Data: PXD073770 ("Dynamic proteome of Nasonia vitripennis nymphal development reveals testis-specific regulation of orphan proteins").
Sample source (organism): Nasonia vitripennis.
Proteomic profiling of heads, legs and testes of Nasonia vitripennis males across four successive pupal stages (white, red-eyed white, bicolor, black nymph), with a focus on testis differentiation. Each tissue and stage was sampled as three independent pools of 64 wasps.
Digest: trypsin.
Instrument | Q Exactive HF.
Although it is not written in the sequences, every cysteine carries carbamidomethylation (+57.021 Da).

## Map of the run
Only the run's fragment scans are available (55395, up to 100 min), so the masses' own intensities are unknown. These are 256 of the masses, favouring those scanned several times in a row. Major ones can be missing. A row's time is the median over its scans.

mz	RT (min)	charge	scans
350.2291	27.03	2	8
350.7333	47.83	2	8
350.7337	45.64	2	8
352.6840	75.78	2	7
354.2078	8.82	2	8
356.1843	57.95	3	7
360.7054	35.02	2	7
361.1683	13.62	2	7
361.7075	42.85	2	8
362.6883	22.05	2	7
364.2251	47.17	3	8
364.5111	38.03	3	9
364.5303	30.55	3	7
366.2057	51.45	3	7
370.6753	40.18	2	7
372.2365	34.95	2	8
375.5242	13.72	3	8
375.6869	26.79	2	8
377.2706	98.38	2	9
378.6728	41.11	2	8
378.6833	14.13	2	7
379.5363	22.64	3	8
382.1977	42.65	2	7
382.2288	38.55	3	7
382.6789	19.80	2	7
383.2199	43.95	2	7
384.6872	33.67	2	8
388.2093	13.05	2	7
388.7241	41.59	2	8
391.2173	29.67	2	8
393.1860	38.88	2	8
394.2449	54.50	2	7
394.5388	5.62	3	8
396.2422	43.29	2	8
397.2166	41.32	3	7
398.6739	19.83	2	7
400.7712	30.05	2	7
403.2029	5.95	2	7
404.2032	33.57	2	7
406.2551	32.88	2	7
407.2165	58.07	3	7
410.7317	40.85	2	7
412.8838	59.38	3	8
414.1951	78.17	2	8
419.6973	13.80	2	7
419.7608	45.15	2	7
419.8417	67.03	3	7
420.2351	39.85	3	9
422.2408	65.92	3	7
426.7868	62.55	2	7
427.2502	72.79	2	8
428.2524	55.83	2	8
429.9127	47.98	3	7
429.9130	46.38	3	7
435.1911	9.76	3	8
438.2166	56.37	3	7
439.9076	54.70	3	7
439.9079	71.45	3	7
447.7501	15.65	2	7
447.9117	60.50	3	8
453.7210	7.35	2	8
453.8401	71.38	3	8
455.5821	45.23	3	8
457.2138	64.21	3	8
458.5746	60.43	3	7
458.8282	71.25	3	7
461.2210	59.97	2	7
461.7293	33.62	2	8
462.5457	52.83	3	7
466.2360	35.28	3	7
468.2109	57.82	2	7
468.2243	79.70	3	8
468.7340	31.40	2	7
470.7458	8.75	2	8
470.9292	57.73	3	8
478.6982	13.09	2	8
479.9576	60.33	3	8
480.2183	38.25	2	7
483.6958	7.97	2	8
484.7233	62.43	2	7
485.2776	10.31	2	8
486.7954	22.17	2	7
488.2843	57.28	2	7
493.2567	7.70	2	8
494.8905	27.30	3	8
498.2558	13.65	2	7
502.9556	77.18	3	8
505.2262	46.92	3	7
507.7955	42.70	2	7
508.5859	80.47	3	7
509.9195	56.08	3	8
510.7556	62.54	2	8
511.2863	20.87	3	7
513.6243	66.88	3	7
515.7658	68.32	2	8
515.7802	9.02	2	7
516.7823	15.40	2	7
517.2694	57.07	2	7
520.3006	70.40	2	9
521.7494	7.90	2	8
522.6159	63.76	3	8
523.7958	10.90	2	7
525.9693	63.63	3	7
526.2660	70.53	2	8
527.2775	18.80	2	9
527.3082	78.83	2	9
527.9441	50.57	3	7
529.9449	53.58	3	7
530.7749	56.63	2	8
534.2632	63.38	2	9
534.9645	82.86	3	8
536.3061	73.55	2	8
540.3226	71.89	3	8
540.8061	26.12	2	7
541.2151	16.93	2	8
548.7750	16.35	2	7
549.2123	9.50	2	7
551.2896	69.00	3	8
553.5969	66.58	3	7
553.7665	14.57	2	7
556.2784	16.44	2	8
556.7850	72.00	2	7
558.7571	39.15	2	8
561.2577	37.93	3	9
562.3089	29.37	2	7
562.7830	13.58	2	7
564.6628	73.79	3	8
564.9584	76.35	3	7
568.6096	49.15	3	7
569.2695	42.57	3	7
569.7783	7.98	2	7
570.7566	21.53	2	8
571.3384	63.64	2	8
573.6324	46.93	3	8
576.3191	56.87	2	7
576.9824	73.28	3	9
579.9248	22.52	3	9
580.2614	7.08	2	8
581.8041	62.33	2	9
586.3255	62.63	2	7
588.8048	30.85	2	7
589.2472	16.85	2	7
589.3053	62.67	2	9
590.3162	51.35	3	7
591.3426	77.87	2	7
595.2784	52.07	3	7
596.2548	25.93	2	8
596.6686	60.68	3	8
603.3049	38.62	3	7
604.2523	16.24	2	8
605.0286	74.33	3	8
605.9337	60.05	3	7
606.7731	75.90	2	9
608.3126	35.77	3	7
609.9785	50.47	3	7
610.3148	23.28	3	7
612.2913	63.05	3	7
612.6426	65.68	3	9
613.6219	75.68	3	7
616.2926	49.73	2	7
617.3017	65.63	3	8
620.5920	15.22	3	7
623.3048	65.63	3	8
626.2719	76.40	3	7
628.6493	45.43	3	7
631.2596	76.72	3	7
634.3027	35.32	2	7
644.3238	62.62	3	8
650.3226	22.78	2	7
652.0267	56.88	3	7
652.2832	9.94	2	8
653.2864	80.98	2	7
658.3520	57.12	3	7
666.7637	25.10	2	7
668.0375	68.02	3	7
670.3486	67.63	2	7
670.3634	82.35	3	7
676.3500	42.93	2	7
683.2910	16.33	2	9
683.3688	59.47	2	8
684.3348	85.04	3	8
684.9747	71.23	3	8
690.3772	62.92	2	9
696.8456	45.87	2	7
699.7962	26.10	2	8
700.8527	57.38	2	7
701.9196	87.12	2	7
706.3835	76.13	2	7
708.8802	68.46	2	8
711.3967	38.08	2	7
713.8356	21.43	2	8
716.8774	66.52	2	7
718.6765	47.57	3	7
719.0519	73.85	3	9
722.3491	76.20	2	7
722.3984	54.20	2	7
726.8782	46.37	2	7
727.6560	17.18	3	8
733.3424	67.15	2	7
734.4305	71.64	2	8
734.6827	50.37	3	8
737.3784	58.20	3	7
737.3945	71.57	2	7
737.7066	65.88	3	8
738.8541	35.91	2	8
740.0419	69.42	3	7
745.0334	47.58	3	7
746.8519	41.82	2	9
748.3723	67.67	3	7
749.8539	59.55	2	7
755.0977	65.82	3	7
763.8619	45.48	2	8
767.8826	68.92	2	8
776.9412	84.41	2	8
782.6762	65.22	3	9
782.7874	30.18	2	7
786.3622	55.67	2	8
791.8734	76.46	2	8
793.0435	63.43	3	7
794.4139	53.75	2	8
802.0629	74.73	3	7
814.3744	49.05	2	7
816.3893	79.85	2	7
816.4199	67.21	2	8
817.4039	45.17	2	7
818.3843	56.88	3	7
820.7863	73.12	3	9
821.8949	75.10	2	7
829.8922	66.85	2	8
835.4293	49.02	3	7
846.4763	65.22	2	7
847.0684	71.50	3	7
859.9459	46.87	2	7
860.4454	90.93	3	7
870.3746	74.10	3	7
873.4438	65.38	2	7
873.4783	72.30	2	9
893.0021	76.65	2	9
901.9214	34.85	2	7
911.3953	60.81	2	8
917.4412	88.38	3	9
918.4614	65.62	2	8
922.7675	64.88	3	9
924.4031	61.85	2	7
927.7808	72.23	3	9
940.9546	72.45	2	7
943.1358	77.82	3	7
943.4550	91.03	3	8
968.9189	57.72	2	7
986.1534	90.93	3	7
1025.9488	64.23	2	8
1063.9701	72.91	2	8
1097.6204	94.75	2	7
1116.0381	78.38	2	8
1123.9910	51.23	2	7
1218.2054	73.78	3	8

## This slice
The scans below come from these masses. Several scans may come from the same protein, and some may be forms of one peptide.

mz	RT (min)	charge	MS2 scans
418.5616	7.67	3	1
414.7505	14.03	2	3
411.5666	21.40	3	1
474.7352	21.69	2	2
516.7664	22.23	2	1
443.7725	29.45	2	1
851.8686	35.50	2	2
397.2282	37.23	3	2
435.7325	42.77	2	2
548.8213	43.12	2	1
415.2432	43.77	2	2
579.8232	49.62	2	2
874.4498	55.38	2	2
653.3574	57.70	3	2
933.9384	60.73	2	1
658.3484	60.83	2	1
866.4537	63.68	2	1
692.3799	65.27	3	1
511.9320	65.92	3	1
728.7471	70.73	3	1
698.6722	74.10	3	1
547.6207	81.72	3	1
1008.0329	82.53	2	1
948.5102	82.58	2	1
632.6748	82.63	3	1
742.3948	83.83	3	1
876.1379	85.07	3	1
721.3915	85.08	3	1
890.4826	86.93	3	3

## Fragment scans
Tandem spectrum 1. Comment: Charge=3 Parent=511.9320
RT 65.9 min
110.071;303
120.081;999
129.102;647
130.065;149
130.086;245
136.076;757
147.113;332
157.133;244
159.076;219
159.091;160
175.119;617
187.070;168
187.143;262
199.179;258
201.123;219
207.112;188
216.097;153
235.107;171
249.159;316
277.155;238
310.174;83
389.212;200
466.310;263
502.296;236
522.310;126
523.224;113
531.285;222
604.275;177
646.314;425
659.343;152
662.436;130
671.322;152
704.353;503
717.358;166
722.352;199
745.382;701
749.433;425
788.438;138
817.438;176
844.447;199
Identified fragments: 175.119: y1 +R, 531.285: y4 +NIE, 646.314: y5 +D, 745.382: y6 +V, 844.447: y7 +V, 659.343: y11^2+, 216.097: b2 +SQ, 671.322: b6-H2O
Plausible peptides:
1. SQLSCIVVDNIER with an M+1 precursor (firm)

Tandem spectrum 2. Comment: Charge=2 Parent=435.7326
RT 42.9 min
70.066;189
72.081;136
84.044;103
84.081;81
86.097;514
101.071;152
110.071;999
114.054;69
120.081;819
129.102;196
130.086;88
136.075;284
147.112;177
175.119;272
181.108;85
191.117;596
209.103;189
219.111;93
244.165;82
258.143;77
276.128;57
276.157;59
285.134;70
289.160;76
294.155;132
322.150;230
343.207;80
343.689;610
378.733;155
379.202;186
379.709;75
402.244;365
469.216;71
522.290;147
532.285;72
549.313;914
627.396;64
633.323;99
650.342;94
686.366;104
Identified fragments: 175.119: y1 +R, 289.160: y2 +N, 402.244: y3 +L, 549.313: y4 +F, 686.366: y5 +H, 343.689: y5^2+, 114.054: b1 +[+42.0106]-A, 322.150: b3 +AH, 469.216: b4 +F, 532.285: y4-NH3, 294.155: a3, 181.108: internal AH-CO, 209.103: internal AH, 285.134: internal HF, 86.097: imm. L/I, 110.071: imm. H, 120.081: imm. F
Plausible peptides:
1. [+42.0106]-AAHFLNR (firm)

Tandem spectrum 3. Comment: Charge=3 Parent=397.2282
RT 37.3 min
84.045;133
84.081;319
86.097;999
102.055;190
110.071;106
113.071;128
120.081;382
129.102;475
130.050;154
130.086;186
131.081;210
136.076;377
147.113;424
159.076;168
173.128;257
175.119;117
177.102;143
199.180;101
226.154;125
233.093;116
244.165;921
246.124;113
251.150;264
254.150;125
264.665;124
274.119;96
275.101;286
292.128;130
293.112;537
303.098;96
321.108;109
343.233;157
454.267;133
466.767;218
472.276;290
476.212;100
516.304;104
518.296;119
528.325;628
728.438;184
Identified fragments: 147.113: y1 +K, 528.325: y4 +PQR, 264.665: y4^2+, 728.438: y6 +SL, 466.767: y8^2+ +GF, 516.304: y9^2+ +V, 159.076: b2 +GT, 129.102: y1-H2O, 130.086: y1-NH3, 131.081: a2, 274.119: internal GFS-H2O, 292.128: internal GFS, 84.045: imm. Q-NH3, 84.081: imm. K-NH3, 86.097: imm. L/I, 120.081: imm. F
Plausible peptides:
1. GTVGFSLPQRK (firm)

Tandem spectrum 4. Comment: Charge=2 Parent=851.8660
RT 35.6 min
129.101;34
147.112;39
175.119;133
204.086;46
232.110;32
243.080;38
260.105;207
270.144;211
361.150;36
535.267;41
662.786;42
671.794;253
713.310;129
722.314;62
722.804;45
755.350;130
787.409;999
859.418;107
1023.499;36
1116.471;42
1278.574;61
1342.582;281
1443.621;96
Identified fragments: 147.112: y1 +K, 535.267: y5, 755.350: y7 +GY, 1116.471: y10 +DM[+15.9949]V, 1342.582: y12 +PE, 671.794: y12^2+, 1443.621: y13 +T, 722.314: y13^2+, 260.105: b2 +VC, 361.150: b3 +T, 129.101: y1-H2O, 1278.574: y12-CH4SO, 662.786: y12-H2O^2+, 713.310: y13-H2O^2+, 232.110: a2
Plausible peptides:
1. VCTPEDM[+15.9949]VGYTESAK (good)

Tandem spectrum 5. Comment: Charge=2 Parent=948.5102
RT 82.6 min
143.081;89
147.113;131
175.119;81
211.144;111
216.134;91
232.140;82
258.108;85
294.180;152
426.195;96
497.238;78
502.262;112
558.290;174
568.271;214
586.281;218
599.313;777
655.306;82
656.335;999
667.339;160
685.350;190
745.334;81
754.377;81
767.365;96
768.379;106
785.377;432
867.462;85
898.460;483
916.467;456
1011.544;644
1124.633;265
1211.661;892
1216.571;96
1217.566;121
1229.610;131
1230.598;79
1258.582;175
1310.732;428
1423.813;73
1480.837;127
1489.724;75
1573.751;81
Identified fragments: 147.113: y1 +K, 502.262: y5, 599.313: y6 +P, 656.335: y7 +G, 785.377: y8 +E, 898.460: y9 +L, 1011.544: y10 +L, 1124.633: y11 +I, 1211.661: y12 +S, 1310.732: y13 +V, 1423.813: y14 +L, 1480.837: y15 +G, 143.081: b2 +AA, 586.281: b7, 685.350: b8 +V, 767.365: y8-H2O, 568.271: b7-H2O, 667.339: b8-H2O, 754.377: b9-H2O, 867.462: b10-H2O, 558.290: a7, 258.108: internal AEG
Plausible peptides:
1. AAEGSGLVSILLEGPPNSGK (firm)

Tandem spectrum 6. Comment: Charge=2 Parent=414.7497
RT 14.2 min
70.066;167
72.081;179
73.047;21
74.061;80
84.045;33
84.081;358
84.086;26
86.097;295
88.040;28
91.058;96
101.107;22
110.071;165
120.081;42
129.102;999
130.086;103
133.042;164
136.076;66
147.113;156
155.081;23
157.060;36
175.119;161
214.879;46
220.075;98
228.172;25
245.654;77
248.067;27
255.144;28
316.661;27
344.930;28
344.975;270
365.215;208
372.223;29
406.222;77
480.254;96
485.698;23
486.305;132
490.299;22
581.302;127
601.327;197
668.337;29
Identified fragments: -
Plausible peptides: none found

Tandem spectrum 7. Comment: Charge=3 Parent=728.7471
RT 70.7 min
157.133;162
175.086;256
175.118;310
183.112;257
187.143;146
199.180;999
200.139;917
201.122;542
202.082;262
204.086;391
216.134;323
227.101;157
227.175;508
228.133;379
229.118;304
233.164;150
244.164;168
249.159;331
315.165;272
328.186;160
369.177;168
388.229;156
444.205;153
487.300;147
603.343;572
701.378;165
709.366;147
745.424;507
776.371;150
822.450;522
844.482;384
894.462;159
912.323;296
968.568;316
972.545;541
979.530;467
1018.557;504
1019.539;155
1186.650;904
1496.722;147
Identified fragments: 1018.557: y10, 1186.650: y12 +PA, 701.378: y14^2+ +SK, 822.450: y16^2+ +EI, 979.530: y19^2+ +SNL, 227.175: b2 +LL, 199.180: a2, 315.165: internal LSN, 444.205: internal SNLE
Plausible peptides:
1. LLSNLEISKPAPDFAGTAVIK (good)

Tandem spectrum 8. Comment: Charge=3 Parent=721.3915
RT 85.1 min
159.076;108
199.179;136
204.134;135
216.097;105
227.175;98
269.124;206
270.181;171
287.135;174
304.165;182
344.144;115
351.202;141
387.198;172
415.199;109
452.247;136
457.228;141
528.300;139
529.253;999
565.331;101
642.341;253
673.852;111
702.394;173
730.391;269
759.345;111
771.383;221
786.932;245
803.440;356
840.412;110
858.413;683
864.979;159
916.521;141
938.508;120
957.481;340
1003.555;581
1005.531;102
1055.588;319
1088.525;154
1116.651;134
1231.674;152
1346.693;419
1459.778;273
Identified fragments: 204.134: y2 +GK, 351.202: y3 +F, 452.247: y4 +T, 565.331: y5 +L, 702.394: y6 +H, 803.440: y7 +T, 916.521: y8 +I, 1003.555: y9 +S, 1116.651: y10 +I, 1231.674: y11 +D, 1346.693: y12 +D, 673.852: y12^2+, 1459.778: y13 +L, 730.391: y13^2+, 786.932: y14^2+ +I, 864.979: y16^2+ +GV, 938.508: y17^2+ +F, 159.076: b2 +AS, 287.135: b3 +Q, 269.124: b3-H2O, 199.179: internal IL-CO, 216.097: internal SQ, 227.175: internal IL, 270.181: internal GVI, 304.165: internal FGV, 344.144: internal LDD, 457.228: internal ILDD
Plausible peptides:
1. ASQFGVILDDISITHLTFGK (firm)

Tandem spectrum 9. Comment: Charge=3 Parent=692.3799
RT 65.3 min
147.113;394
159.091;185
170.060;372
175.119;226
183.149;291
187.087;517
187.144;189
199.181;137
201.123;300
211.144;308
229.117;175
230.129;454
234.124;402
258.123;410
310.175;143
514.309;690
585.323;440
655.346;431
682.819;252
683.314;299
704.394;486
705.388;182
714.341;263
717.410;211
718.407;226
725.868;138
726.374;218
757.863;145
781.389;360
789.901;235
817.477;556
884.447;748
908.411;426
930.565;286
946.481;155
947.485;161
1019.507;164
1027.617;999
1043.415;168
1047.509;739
Identified fragments: 147.113: y1 +K, 704.394: y6, 817.477: y7 +L, 930.565: y8 +L, 1027.617: y9 +P, 514.309: y9^2+, 714.341: b8, 884.447: b10 +LG, 1047.509: b11 +Y
Plausible peptides:
1. KEGGLGGDLGYPLLSDLNKK with an M+1 precursor (good)

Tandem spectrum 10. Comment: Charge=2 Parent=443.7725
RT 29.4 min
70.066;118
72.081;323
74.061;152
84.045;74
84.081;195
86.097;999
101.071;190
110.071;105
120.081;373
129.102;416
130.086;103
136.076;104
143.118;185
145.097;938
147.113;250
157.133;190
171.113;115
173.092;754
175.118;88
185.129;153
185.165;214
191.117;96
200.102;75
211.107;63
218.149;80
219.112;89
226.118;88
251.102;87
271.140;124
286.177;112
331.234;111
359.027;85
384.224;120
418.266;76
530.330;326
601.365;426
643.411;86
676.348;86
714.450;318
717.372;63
Identified fragments: 147.113: y1 +K, 218.149: y2 +A, 331.234: y3 +I, 530.330: y5 +AQ, 601.365: y6 +A, 714.450: y7 +L, 173.092: b2 +TA, 286.177: b3 +L, 129.102: y1-H2O, 130.086: y1-NH3, 74.061: a1, 145.097: a2, 157.133: internal AL-CO, 185.129: internal AL, 200.102: internal AQ, 271.140: internal AAQ, 384.224: internal LAAQ, 84.045: imm. Q-NH3, 84.081: imm. K-NH3, 86.097: imm. L/I, 101.071: imm. Q
Plausible peptides:
1. TALAAQIAK (firm)

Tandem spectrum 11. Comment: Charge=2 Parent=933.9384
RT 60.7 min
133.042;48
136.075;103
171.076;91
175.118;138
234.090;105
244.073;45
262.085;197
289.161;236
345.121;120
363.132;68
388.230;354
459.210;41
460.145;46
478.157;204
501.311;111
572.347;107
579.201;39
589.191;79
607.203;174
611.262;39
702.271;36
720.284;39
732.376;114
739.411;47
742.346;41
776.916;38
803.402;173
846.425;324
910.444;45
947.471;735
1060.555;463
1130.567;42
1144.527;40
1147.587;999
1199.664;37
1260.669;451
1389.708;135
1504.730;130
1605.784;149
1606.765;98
Identified fragments: 175.118: y1 +R, 289.161: y2 +N, 388.230: y3 +V, 501.311: y4 +I, 572.347: y5 +A, 732.376: y6 +C, 846.425: y7 +N, 947.471: y8 +T, 1060.555: y9 +L, 1147.587: y10 +S, 1260.669: y11 +L, 1389.708: y12 +E, 1504.730: y13 +D, 1605.784: y14 +T, 803.402: y14^2+, 262.085: b2 +CT, 363.132: b3 +T, 478.157: b4 +D, 607.203: b5 +E, 720.284: b6 +L, 1130.567: y10-NH3, 244.073: b2-H2O, 345.121: b3-H2O, 460.145: b4-H2O, 589.191: b5-H2O, 702.271: b6-H2O, 133.042: a1, 234.090: a2, 459.210: internal TDEL
Plausible peptides:
1. CTTDELSLTNCAIVNR (firm)

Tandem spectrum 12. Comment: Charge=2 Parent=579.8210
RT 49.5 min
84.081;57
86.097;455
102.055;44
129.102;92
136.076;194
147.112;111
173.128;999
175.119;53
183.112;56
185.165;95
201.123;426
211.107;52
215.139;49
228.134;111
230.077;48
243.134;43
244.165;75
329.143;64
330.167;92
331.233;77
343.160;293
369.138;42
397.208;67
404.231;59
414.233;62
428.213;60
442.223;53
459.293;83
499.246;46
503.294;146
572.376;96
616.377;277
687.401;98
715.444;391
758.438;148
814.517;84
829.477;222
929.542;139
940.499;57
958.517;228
Identified fragments: 147.112: y1 +K, 331.233: y3 +AI, 459.293: y4 +Q, 572.376: y5 +I, 687.401: y6 +D, 758.438: y7 +A, 829.477: y8 +A, 958.517: y9 +E, 201.123: b2 +SL, 330.167: b3 +E, 129.102: y1-H2O, 940.499: y9-H2O, 183.112: b2-H2O, 173.128: a2, 215.139: internal LE-CO, 243.134: internal LE, 428.213: internal ADIQ, 84.081: imm. K-NH3, 86.097: imm. L/I, 102.055: imm. E
Plausible peptides:
1. SLEAADIQAIK (firm)
Probable second peptide in the scan: LNDVVIVSAAR, charge 2, m/z 578.84; its peaks: 175.119: y1, 228.134: b2, 343.160: b3, 503.294: y5, 616.377: y6, 715.444: y7, 814.517: y8, 929.542: y9

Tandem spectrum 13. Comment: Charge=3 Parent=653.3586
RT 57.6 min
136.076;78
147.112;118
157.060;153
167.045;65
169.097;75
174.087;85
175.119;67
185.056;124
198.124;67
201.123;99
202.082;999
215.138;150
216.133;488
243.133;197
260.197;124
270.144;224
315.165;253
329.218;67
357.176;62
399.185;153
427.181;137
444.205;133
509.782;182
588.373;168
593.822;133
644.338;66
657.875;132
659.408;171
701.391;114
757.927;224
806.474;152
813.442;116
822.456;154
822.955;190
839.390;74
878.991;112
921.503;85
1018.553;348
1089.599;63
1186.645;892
Compared with scan 7, the neutral mass is about 226.17 Da lighter. Shared peaks include that scan's y10, y12, y14^2+ and y16^2+.
Identified fragments: 147.112: y1 +K, 260.197: y2 +I, 588.373: y6, 659.408: y7 +A, 806.474: y8 +F, 921.503: y9 +D, 1018.553: y10 +P, 509.782: y10^2+, 1089.599: y11 +A, 1186.645: y12 +P, 593.822: y12^2+, 657.875: y13^2+ +K, 701.391: y14^2+ +S, 757.927: y15^2+ +I, 822.456: y16^2+ +E, 878.991: y17^2+ +L, 202.082: b2 +SN, 315.165: b3 +L, 444.205: b4 +E, 813.442: y16-H2O^2+, 185.056: b2-NH3, 427.181: b4-NH3, 174.087: a2, 169.097: internal PA, 198.124: internal SK-H2O, 201.123: internal IS, 215.138: internal LE-CO, 216.133: internal SK, 243.133: internal LE, 329.218: internal ISK, 357.176: internal NLE, 822.955: y16^2+ isotope
Plausible peptides:
1. SNLEISKPAPDFAGTAVIK (firm)

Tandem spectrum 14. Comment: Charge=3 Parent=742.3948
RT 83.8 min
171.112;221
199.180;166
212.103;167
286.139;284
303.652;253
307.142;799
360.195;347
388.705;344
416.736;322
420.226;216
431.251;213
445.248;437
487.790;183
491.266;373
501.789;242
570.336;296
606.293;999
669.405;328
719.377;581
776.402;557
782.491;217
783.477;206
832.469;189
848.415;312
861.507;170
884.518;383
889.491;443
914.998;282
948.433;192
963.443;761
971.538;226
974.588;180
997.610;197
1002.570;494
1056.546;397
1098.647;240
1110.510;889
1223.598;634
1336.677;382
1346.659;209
Identified fragments: 307.142: y2 +CK, 420.226: y3 +I, 491.266: y4 +A, 606.293: y5 +D, 303.652: y5^2+, 719.377: y6 +I, 360.195: y6^2+, 848.415: y7 +E, 963.443: y8 +D, 1110.510: y9 +F, 1223.598: y10 +I, 1336.677: y11 +I, 1056.546: y19^2+, 171.112: b2 +LG, 776.402: b8, 388.705: b8^2+, 889.491: b9 +I, 445.248: b9^2+, 1002.570: b10 +I, 501.789: b10^2+, 212.103: internal PN
Plausible peptides:
1. LGPNSGLHIIIFDEIDAICK (firm)

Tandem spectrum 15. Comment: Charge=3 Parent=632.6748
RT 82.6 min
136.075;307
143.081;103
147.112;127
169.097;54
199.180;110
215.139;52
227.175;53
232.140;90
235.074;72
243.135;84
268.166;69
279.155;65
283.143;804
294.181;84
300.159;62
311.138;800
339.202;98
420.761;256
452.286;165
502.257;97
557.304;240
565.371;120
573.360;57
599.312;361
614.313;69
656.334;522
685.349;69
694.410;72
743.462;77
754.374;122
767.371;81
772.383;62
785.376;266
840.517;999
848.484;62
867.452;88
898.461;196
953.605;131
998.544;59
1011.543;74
Same neutral mass as scan 5, in a different charge state and at about the same time. Shared peaks include that scan's b8, y1, y5, y6, y7, y8, y9 and y10.
Identified fragments: 147.112: y1 +K, 502.257: y5, 599.312: y6 +P, 300.159: y6^2+, 656.334: y7 +G, 785.376: y8 +E, 898.461: y9 +L, 1011.543: y10 +L, 143.081: b2 +AA, 685.349: b8, 772.383: b9 +S, 998.544: b11 +IL, 767.371: y8-H2O, 754.374: b9-H2O, 867.452: b10-H2O, 199.180: internal IL-CO, 215.139: internal LE-CO, 227.175: internal IL, 243.135: internal LE
Plausible peptides:
1. AAEGSGLVSILLEGPPNSGK (firm)

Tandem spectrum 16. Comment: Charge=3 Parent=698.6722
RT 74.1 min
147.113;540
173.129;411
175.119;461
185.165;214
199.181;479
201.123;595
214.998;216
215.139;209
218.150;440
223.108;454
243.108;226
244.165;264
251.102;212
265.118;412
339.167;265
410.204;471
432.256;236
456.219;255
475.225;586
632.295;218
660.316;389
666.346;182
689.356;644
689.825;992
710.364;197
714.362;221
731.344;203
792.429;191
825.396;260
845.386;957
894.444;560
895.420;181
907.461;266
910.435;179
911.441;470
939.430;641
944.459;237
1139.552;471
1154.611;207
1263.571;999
Identified fragments: -
Plausible peptides: unknown

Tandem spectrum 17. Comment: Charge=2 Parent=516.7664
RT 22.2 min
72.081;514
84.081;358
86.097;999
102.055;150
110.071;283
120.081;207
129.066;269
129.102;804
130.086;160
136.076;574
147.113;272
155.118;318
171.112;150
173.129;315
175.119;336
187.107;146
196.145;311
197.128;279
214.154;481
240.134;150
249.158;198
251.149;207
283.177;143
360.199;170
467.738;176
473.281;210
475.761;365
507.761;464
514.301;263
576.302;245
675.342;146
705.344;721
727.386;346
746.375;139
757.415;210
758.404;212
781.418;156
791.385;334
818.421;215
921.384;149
Identified fragments: 175.119: y1 +R, 360.199: y3 +NA, 473.281: y4 +L, 791.385: y7 +GNM[+15.9949], 727.386: y7-CH4SO, 214.154: a2, 507.761: p-H2O^2+, 86.097: imm. L/I
Plausible peptides:
1. QIGNM[+15.9949]LNAR (firm)

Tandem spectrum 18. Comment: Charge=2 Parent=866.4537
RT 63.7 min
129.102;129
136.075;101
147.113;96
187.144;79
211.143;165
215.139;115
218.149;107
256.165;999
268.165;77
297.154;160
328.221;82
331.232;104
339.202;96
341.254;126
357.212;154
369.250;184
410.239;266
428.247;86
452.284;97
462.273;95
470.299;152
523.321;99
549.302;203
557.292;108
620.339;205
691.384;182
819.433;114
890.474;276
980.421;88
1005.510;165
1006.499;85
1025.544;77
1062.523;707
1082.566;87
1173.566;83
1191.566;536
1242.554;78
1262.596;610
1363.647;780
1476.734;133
Identified fragments: 147.113: y1 +K, 218.149: y2 +A, 331.232: y3 +L, 462.273: y4 +M, 549.302: y5 +S, 620.339: y6 +A, 691.384: y7 +A, 819.433: y8 +Q, 890.474: y9 +A, 1005.510: y10 +D, 1062.523: y11 +G, 1191.566: y12 +E, 1262.596: y13 +A, 1363.647: y14 +T, 1476.734: y15 +I, 256.165: b3 +AAI, 369.250: b4 +I, 470.299: b5 +T, 129.102: y1-H2O, 1173.566: y12-H2O, 452.284: b5-H2O, 523.321: b6-H2O, 341.254: a4, 187.144: internal IT-CO, 215.139: internal IT, 328.221: internal IIT
Plausible peptides:
1. AAIITAEGDAQAASMLAK (firm)

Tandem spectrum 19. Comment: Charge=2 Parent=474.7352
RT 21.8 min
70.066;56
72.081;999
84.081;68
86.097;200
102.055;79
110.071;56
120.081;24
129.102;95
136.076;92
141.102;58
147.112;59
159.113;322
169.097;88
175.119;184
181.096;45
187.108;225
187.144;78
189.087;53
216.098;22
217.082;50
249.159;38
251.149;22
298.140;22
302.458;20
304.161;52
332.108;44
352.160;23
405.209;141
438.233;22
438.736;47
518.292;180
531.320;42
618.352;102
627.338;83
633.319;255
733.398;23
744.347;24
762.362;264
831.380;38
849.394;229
Identified fragments: 175.119: y1 +R, 304.161: y2 +E, 405.209: y3 +T, 518.292: y4 +L, 633.319: y5 +D, 762.362: y6 +E, 849.394: y7 +S, 187.108: b2 +VS, 744.347: y6-H2O, 831.380: y7-H2O, 169.097: b2-H2O, 298.140: b3-H2O, 159.113: a2, 189.087: internal SE-CO, 217.082: internal SE, 332.108: internal SED, 72.081: imm. V, 86.097: imm. L/I, 102.055: imm. E
Plausible peptides:
1. VSEDLTER (firm)

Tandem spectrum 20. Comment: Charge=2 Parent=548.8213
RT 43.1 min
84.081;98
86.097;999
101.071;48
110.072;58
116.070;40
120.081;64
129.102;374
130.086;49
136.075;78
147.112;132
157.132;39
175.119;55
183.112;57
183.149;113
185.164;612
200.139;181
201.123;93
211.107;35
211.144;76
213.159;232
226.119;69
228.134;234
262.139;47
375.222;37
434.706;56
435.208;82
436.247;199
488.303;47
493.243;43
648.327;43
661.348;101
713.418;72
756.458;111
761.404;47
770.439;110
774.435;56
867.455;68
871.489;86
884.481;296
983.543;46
Identified fragments: 147.112: y1 +K, 262.139: y2 +D, 375.222: y3 +L, 488.303: y4 +I, 713.418: y6 +PQ, 770.439: y7 +G, 884.481: y8 +N, 983.543: y9 +V, 213.159: b2 +IV, 129.102: y1-H2O, 130.086: y1-NH3, 867.455: y8-NH3, 185.164: a2, 226.119: internal PQ, 84.081: imm. K-NH3, 86.097: imm. L/I, 101.071: imm. Q
Plausible peptides:
1. IVNGPQILDK (firm)

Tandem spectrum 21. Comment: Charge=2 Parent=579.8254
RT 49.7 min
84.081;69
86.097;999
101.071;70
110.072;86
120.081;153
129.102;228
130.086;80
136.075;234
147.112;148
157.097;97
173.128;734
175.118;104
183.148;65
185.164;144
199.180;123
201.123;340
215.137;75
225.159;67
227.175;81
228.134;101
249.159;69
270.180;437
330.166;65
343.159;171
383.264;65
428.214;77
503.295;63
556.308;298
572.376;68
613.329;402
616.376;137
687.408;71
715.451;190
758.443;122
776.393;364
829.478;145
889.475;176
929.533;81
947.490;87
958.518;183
Same precursor as scan 12 and at about the same time. The peaks in common include scan 12's b2, b3, y1, y5, y6, y7, y8 and y9.
Identified fragments: 147.112: y1 +K, 572.376: y5, 687.408: y6 +D, 758.443: y7 +A, 829.478: y8 +A, 958.518: y9 +E, 201.123: b2 +SL, 330.166: b3 +E, 129.102: y1-H2O, 130.086: y1-NH3, 173.128: a2, 428.214: internal ADIQ, 84.081: imm. K-NH3, 86.097: imm. L/I, 101.071: imm. Q
Plausible peptides:
1. SLEAADIQAIK (good)

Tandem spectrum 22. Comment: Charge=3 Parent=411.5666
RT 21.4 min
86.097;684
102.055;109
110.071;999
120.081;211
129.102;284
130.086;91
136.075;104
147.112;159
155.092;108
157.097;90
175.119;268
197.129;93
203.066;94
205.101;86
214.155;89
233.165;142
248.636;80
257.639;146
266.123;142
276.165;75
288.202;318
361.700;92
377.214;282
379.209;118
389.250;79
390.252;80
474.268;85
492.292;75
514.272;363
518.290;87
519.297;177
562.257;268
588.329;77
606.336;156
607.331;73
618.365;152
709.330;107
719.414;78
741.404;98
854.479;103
Identified fragments: 175.119: y1 +R, 276.165: y2 +T, 377.214: y3 +T, 514.272: y4 +H, 257.639: y4^2+, 741.404: y6 +NI, 854.479: y7 +L, 266.123: b2 +HQ, 379.209: b3 +I, 492.292: b4 +L, 606.336: b5 +N, 719.414: b6 +I, 248.636: y4-H2O^2+, 588.329: b5-H2O, 86.097: imm. L/I, 110.071: imm. H
Plausible peptides:
1. HQILNIHTTR (firm)

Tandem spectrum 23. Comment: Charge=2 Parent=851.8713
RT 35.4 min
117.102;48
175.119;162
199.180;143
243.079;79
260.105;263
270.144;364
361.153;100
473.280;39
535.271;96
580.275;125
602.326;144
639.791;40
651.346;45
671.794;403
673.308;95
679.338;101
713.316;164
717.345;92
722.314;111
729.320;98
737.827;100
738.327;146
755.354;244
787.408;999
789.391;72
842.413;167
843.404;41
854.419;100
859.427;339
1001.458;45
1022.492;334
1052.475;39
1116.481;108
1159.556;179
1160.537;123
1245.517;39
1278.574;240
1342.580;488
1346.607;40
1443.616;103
Same precursor as scan 4 and at about the same time. Shared peaks include that scan's b3, y5, y7, y10, y12, y12^2+, y13 and y13^2+.
Identified fragments: 535.271: y5, 755.354: y7 +GY, 854.419: y8 +V, 1001.458: y9 +M[+15.9949], 1116.481: y10 +D, 1245.517: y11 +E, 1342.580: y12 +P, 671.794: y12^2+, 1443.616: y13 +T, 722.314: y13^2+, 260.105: b2 +VC, 361.153: b3 +T, 738.327: y7-NH3, 1278.574: y12-CH4SO, 639.791: y12-CH4SO^2+, 713.316: y13-H2O^2+
Plausible peptides:
1. VCTPEDM[+15.9949]VGYTESAK (firm)
Probable second peptide in the scan: LIEGEHYAADEVAQR, charge 2, m/z 850.91; its peaks: 175.119: y1, 473.280: y4, 602.326: y5, 679.338: b6, 717.345: y6, 859.427: y8, 1022.492: y9

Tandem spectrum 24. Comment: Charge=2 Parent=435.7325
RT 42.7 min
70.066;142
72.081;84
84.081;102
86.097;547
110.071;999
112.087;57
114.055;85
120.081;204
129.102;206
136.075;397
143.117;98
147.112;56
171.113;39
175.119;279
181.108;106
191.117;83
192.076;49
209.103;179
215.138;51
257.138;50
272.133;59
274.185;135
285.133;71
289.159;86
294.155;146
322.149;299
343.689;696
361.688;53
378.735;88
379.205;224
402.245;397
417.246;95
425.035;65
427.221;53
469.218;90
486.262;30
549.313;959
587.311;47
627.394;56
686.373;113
Same precursor as scan 2 and at about the same time. Recurring here: that scan's b3, b4, y1, y2, y3, y4, y5 and y5^2+.
Identified fragments: 175.119: y1 +R, 289.159: y2 +N, 402.245: y3 +L, 549.313: y4 +F, 686.373: y5 +H, 343.689: y5^2+, 379.205: y6^2+ +A, 114.055: b1 +[+42.0106]-A, 322.149: b3 +AH, 469.218: b4 +F, 272.133: y2-NH3, 294.155: a3, 427.221: p-NH3^2+, 181.108: internal AH-CO, 209.103: internal AH, 257.138: internal HF-CO, 285.133: internal HF, 86.097: imm. L/I, 110.071: imm. H, 112.087: imm. R-NH3, 120.081: imm. F
Plausible peptides:
1. [+42.0106]-AAHFLNR (firm)

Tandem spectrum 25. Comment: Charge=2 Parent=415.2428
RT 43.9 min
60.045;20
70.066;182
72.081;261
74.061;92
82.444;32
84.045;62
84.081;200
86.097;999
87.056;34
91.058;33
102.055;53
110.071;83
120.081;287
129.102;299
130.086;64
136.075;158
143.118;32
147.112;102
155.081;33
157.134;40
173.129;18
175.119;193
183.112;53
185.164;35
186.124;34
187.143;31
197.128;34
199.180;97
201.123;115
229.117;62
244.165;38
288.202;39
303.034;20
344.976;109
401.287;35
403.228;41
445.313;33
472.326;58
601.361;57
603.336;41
Identified fragments: 175.119: y1 +R, 288.202: y2 +L, 401.287: y3 +L, 472.326: y4 +A, 601.361: y5 +E, 229.117: b2 +ID, 201.123: a2, 84.045: imm. E-H2O, 86.097: imm. L/I, 102.055: imm. E
Plausible peptides:
1. IDEALLR (fair)
2. LDEALLR (speculative)
The sequence fits with Ile and with Leu.

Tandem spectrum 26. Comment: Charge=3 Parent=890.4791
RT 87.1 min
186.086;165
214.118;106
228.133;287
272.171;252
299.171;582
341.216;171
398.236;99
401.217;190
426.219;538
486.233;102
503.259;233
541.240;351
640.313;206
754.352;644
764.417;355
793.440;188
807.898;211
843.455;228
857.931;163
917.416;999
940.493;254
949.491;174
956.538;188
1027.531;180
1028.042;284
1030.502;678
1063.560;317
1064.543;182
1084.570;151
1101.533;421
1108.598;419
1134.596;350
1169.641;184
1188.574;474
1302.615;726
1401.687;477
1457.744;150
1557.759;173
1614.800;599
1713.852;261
Identified fragments: 426.219: y4, 541.240: y5 +D, 640.313: y6 +V, 754.352: y7 +N, 917.416: y8 +Y, 1030.502: y9 +L, 1101.533: y10 +A, 1188.574: y11 +S, 1302.615: y12 +N, 1401.687: y13 +V, 1557.759: y15 +GV, 1614.800: y16 +G, 807.898: y16^2+, 1713.852: y17 +V, 949.491: y19^2+ +AL, 1027.531: y21^2+ +GV, 299.171: b3 +IGQ, 503.259: b5 +FG, 843.455: b9, 956.538: b10 +L, 1169.641: b13 +VGG, 940.493: y19-H2O^2+, 486.233: b5-NH3, 186.086: internal GQ, 214.118: internal VN, 228.133: internal GLG, 341.216: internal LGVA, 1028.042: y21^2+ isotope
Plausible peptides:
1. IGQFGLGVALVGGVVNSALYNVDGGHR (firm)

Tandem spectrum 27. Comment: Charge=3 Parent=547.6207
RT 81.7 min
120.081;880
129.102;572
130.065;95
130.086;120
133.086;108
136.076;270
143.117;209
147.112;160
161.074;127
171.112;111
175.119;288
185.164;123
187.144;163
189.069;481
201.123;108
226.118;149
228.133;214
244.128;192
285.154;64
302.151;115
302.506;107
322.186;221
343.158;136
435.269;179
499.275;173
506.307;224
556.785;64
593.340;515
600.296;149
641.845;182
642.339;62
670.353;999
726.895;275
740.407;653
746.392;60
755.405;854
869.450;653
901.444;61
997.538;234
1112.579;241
Identified fragments: 175.119: y1 +R, 322.186: y2 +F, 435.269: y3 +I, 506.307: y4 +A, 593.340: y5 +S, 740.407: y6 +F, 869.450: y7 +E, 997.538: y8 +K, 499.275: y8^2+, 1112.579: y9 +D, 556.785: y9^2+, 641.845: y11^2+ +GL, 670.353: y12^2+ +G, 726.895: y13^2+ +I, 755.405: y14^2+ +G, 189.069: b2 +MG, 302.151: b3 +I, 901.444: b9, 161.074: a2, 143.117: internal GI-CO, 171.112: internal GI, 228.133: internal GIG, 244.128: internal DK, 285.154: internal GIGG, 343.158: internal GGLD, 120.081: imm. F
Plausible peptides:
1. MGIGGLDKEFSAIFR (firm)

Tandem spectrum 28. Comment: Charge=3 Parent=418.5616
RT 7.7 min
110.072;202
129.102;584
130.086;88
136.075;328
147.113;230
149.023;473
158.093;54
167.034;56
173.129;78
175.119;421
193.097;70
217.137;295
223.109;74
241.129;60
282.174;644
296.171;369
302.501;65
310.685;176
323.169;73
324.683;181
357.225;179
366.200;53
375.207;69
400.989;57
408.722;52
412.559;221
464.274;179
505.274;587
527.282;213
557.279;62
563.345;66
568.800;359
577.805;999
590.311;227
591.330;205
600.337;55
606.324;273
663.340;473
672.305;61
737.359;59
Identified fragments: 175.119: y1 +R, 505.274: y5, 606.324: y6 +T, 663.340: y7 +G, 527.282: y10^2+ +RPH, 577.805: y11^2+ +T, 357.225: b3 +VTR, 296.171: b5^2+ +PH, 324.683: b6^2+ +G, 375.207: b7^2+ +T, 158.093: y1-NH3, 323.169: y7-H2O^2+, 568.800: y11-H2O^2+, 366.200: b7-H2O^2+, 173.129: a2, 412.559: p-H2O^3+, 110.072: imm. H
Plausible peptides:
1. VTRPHGTSGSVR (firm)

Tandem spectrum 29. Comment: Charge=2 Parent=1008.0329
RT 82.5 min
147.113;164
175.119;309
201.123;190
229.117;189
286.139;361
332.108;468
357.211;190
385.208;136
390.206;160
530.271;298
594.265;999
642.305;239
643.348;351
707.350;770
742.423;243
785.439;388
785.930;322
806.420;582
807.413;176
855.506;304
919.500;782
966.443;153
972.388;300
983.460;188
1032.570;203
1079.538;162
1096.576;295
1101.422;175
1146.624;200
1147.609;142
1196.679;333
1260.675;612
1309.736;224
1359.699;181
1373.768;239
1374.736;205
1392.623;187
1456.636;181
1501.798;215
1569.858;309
Identified fragments: 175.119: y1 +R, 390.206: y3 +TN, 594.265: y5 +GM[+15.9949], 707.350: y6 +I, 806.420: y7 +V, 919.500: y8 +L, 1032.570: y9 +I, 1146.624: y10 +N, 1260.675: y11 +N, 1373.768: y12 +L, 1501.798: y13 +Q, 229.117: b2 +ID, 286.139: b3 +G, 385.208: b4 +V, 642.305: b6 +EQ, 983.460: b9 +LNN, 1096.576: b10 +I, 530.271: y5-CH4SO, 643.348: y6-CH4SO, 742.423: y7-CH4SO, 855.506: y8-CH4SO, 1196.679: y11-CH4SO, 807.413: y14-NH3^2+, 966.443: b9-NH3, 1079.538: b10-NH3, 201.123: a2, 357.211: a4
Plausible peptides:
1. IDGVEQLNNILVIGM[+15.9949]TNR (firm)

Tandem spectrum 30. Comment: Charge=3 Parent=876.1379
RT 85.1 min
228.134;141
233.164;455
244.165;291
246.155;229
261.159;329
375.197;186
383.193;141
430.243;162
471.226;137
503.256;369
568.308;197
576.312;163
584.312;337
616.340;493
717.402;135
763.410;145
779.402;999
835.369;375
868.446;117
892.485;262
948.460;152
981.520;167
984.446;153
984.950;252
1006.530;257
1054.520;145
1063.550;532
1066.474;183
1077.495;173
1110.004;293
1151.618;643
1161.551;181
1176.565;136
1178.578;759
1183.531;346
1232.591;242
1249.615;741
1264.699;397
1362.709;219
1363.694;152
Identified fragments: 246.155: y2 +AR, 375.197: y3 +E, 503.256: y4 +Q, 616.340: y5 +I, 779.402: y6 +Y, 892.485: y7 +L, 1006.530: y8 +N, 1063.550: y9 +G, 1178.578: y10 +D, 1249.615: y11 +A, 1362.709: y12 +L, 584.312: b5, 1151.618: b11, 576.312: b11^2+, 1264.699: b12 +I, 1161.551: y10-NH3, 1232.591: y11-NH3, 228.134: internal IN, 383.193: internal PVAD
Plausible peptides:
1. GIINWGKPVADILADGNLYIQEAR (firm)

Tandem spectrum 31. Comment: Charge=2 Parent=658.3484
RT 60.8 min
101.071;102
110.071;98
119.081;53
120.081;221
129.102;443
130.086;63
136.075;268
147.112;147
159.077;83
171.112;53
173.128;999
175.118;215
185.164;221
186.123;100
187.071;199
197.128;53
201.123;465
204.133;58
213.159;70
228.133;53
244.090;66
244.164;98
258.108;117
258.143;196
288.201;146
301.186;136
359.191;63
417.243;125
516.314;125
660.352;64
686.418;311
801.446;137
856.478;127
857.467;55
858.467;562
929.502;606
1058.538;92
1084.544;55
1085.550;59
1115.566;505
Identified fragments: 175.118: y1 +R, 288.201: y2 +L, 417.243: y3 +E, 516.314: y4 +V, 686.418: y6 +GL, 801.446: y7 +D, 858.467: y8 +G, 929.502: y9 +A, 1058.538: y10 +E, 1115.566: y11 +G, 201.123: b2 +SL, 258.143: b3 +G, 173.128: a2, 159.077: internal GE-CO, 171.112: internal LG, 185.164: internal LV-CO, 187.071: internal GE, 213.159: internal LV, 244.090: internal AGD, 258.108: internal GEA
Plausible peptides:
1. SLGEAGDGLVELR (firm)

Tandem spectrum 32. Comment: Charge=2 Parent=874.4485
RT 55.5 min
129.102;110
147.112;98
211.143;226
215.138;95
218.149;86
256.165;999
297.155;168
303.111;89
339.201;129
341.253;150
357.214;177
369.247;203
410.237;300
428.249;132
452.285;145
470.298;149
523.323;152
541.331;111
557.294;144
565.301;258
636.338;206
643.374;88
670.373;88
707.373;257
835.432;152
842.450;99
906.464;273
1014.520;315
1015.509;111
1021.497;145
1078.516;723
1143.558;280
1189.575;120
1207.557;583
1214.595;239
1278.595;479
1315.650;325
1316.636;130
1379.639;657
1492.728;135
Relative to scan 18, the neutral mass is about 15.99 Da heavier. Shared peaks include scan 18's b3, b4, b5, y1 and y2. Moved by the same mass: that scan's y5 to 565.301, y6 to 636.338, y7 to 707.373, y8 to 835.432, y9 to 906.464.
Identified fragments: 147.112: y1 +K, 218.149: y2 +A, 565.301: y5 +SM[+15.9949]L, 636.338: y6 +A, 707.373: y7 +A, 835.432: y8 +Q, 906.464: y9 +A, 1021.497: y10 +D, 1078.516: y11 +G, 1207.557: y12 +E, 1278.595: y13 +A, 1379.639: y14 +T, 1492.728: y15 +I, 256.165: b3 +AAI, 369.247: b4 +I, 470.298: b5 +T, 541.331: b6 +A, 670.373: b7 +E, 129.102: y1-H2O, 643.374: y7-CH4SO, 1014.520: y11-CH4SO, 1143.558: y12-CH4SO, 1214.595: y13-CH4SO, 1315.650: y14-CH4SO, 452.285: b5-H2O, 523.323: b6-H2O, 341.253: a4, 842.450: p-CH4SO^2+, 215.138: internal IT
Plausible peptides:
1. AAIITAEGDAQAASM[+15.9949]LAK (firm)

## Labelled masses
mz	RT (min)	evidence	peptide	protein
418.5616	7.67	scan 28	VTRPHGTSGSVR	Large ribosomal subunit protein eL33 (A0A7M7QF19)
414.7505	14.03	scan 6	no label	-
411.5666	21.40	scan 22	HQILNIHTTR	Vesicle-fusing ATPase (A0A7M7QVM7)
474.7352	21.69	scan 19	VSEDLTER	Prohibitin (A0A7M7QX96)
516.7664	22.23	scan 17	QIGNM[+15.9949]LNAR	Vesicle-fusing ATPase (A0A7M7QVM7)
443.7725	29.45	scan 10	TALAAQIAK	Vesicle-fusing ATPase (A0A7M7QVM7)
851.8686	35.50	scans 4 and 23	VCTPEDM[+15.9949]VGYTESAK	Vesicle-fusing ATPase (A0A7M7QVM7)
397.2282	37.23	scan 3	GTVGFSLPQRK	Vesicle-fusing ATPase (A0A7M7QVM7)
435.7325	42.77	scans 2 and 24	[+42.0106]-AAHFLNR	Prohibitin (A0A7M7QX96)
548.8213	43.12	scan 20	IVNGPQILDK	Vesicle-fusing ATPase (A0A7M7QVM7)
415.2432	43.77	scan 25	IDEALLR (I or L uncertain)	Vesicle-fusing ATPase (A0A7M7QVM7)
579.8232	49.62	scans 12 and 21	SLEAADIQAIK	Vesicle-fusing ATPase (A0A7M7QVM7)
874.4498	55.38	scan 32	AAIITAEGDAQAASM[+15.9949]LAK	Prohibitin (A0A7M7QX96)
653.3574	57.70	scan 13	SNLEISKPAPDFAGTAVIK	thioredoxin-dependent peroxiredoxin (A0A7M7GJ63)
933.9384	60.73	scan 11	CTTDELSLTNCAIVNR	Vesicle-fusing ATPase (A0A7M7QVM7)
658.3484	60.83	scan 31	SLGEAGDGLVELR	Prohibitin (A0A7M7QX96)
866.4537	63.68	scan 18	AAIITAEGDAQAASMLAK	Prohibitin (A0A7M7QX96)
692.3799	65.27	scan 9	KEGGLGGDLGYPLLSDLNKK with an M+1 precursor	thioredoxin-dependent peroxiredoxin (A0A7M7GJ63)
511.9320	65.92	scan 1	SQLSCIVVDNIER with an M+1 precursor	Vesicle-fusing ATPase (A0A7M7QVM7)
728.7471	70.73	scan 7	LLSNLEISKPAPDFAGTAVIK	thioredoxin-dependent peroxiredoxin (A0A7M7GJ63)
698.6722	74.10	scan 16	no label	-
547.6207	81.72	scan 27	MGIGGLDKEFSAIFR	Vesicle-fusing ATPase (A0A7M7QVM7)
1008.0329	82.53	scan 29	IDGVEQLNNILVIGM[+15.9949]TNR	Vesicle-fusing ATPase (A0A7M7QVM7)
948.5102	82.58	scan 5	AAEGSGLVSILLEGPPNSGK	Vesicle-fusing ATPase (A0A7M7QVM7)
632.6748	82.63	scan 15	AAEGSGLVSILLEGPPNSGK	Vesicle-fusing ATPase (A0A7M7QVM7)
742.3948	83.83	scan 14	LGPNSGLHIIIFDEIDAICK	Vesicle-fusing ATPase (A0A7M7QVM7)
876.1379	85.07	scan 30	GIINWGKPVADILADGNLYIQEAR	Vesicle-fusing ATPase (A0A7M7QVM7)
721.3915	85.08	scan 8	ASQFGVILDDISITHLTFGK	Prohibitin (A0A7M7QX96)
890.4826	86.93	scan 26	IGQFGLGVALVGGVVNSALYNVDGGHR	Prohibitin (A0A7M7QX96)

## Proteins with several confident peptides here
- Scans 1, 3, 4, 5, 10, 11, 12, 14, 15, 17, 20, 21, 22, 23, 25, 27, 29 and 30: 15 peptides of Vesicle-fusing ATPase (A0A7M7QVM7). These scans cover residues 11-26, 60-70, 156-166, 222-236, 276-284, 288-297, 320-339, 362-379, 383-389, 408-417, 510-562, 571-585 and 599-611 of its 744 residues.
- Scans 2, 8, 18, 19, 24, 26, 31 and 32: 6 peptides of Prohibitin (100114121, A0A7M7QX96). These scans cover residues 2-35, 150-177 and 209-239 of its 272 residues.
- Scans 7, 9 and 13: 3 peptides of thioredoxin-dependent peroxiredoxin (100679472, A0A7M7GJ63). These scans cover residues 44-64 and 134-153 of its 241 residues.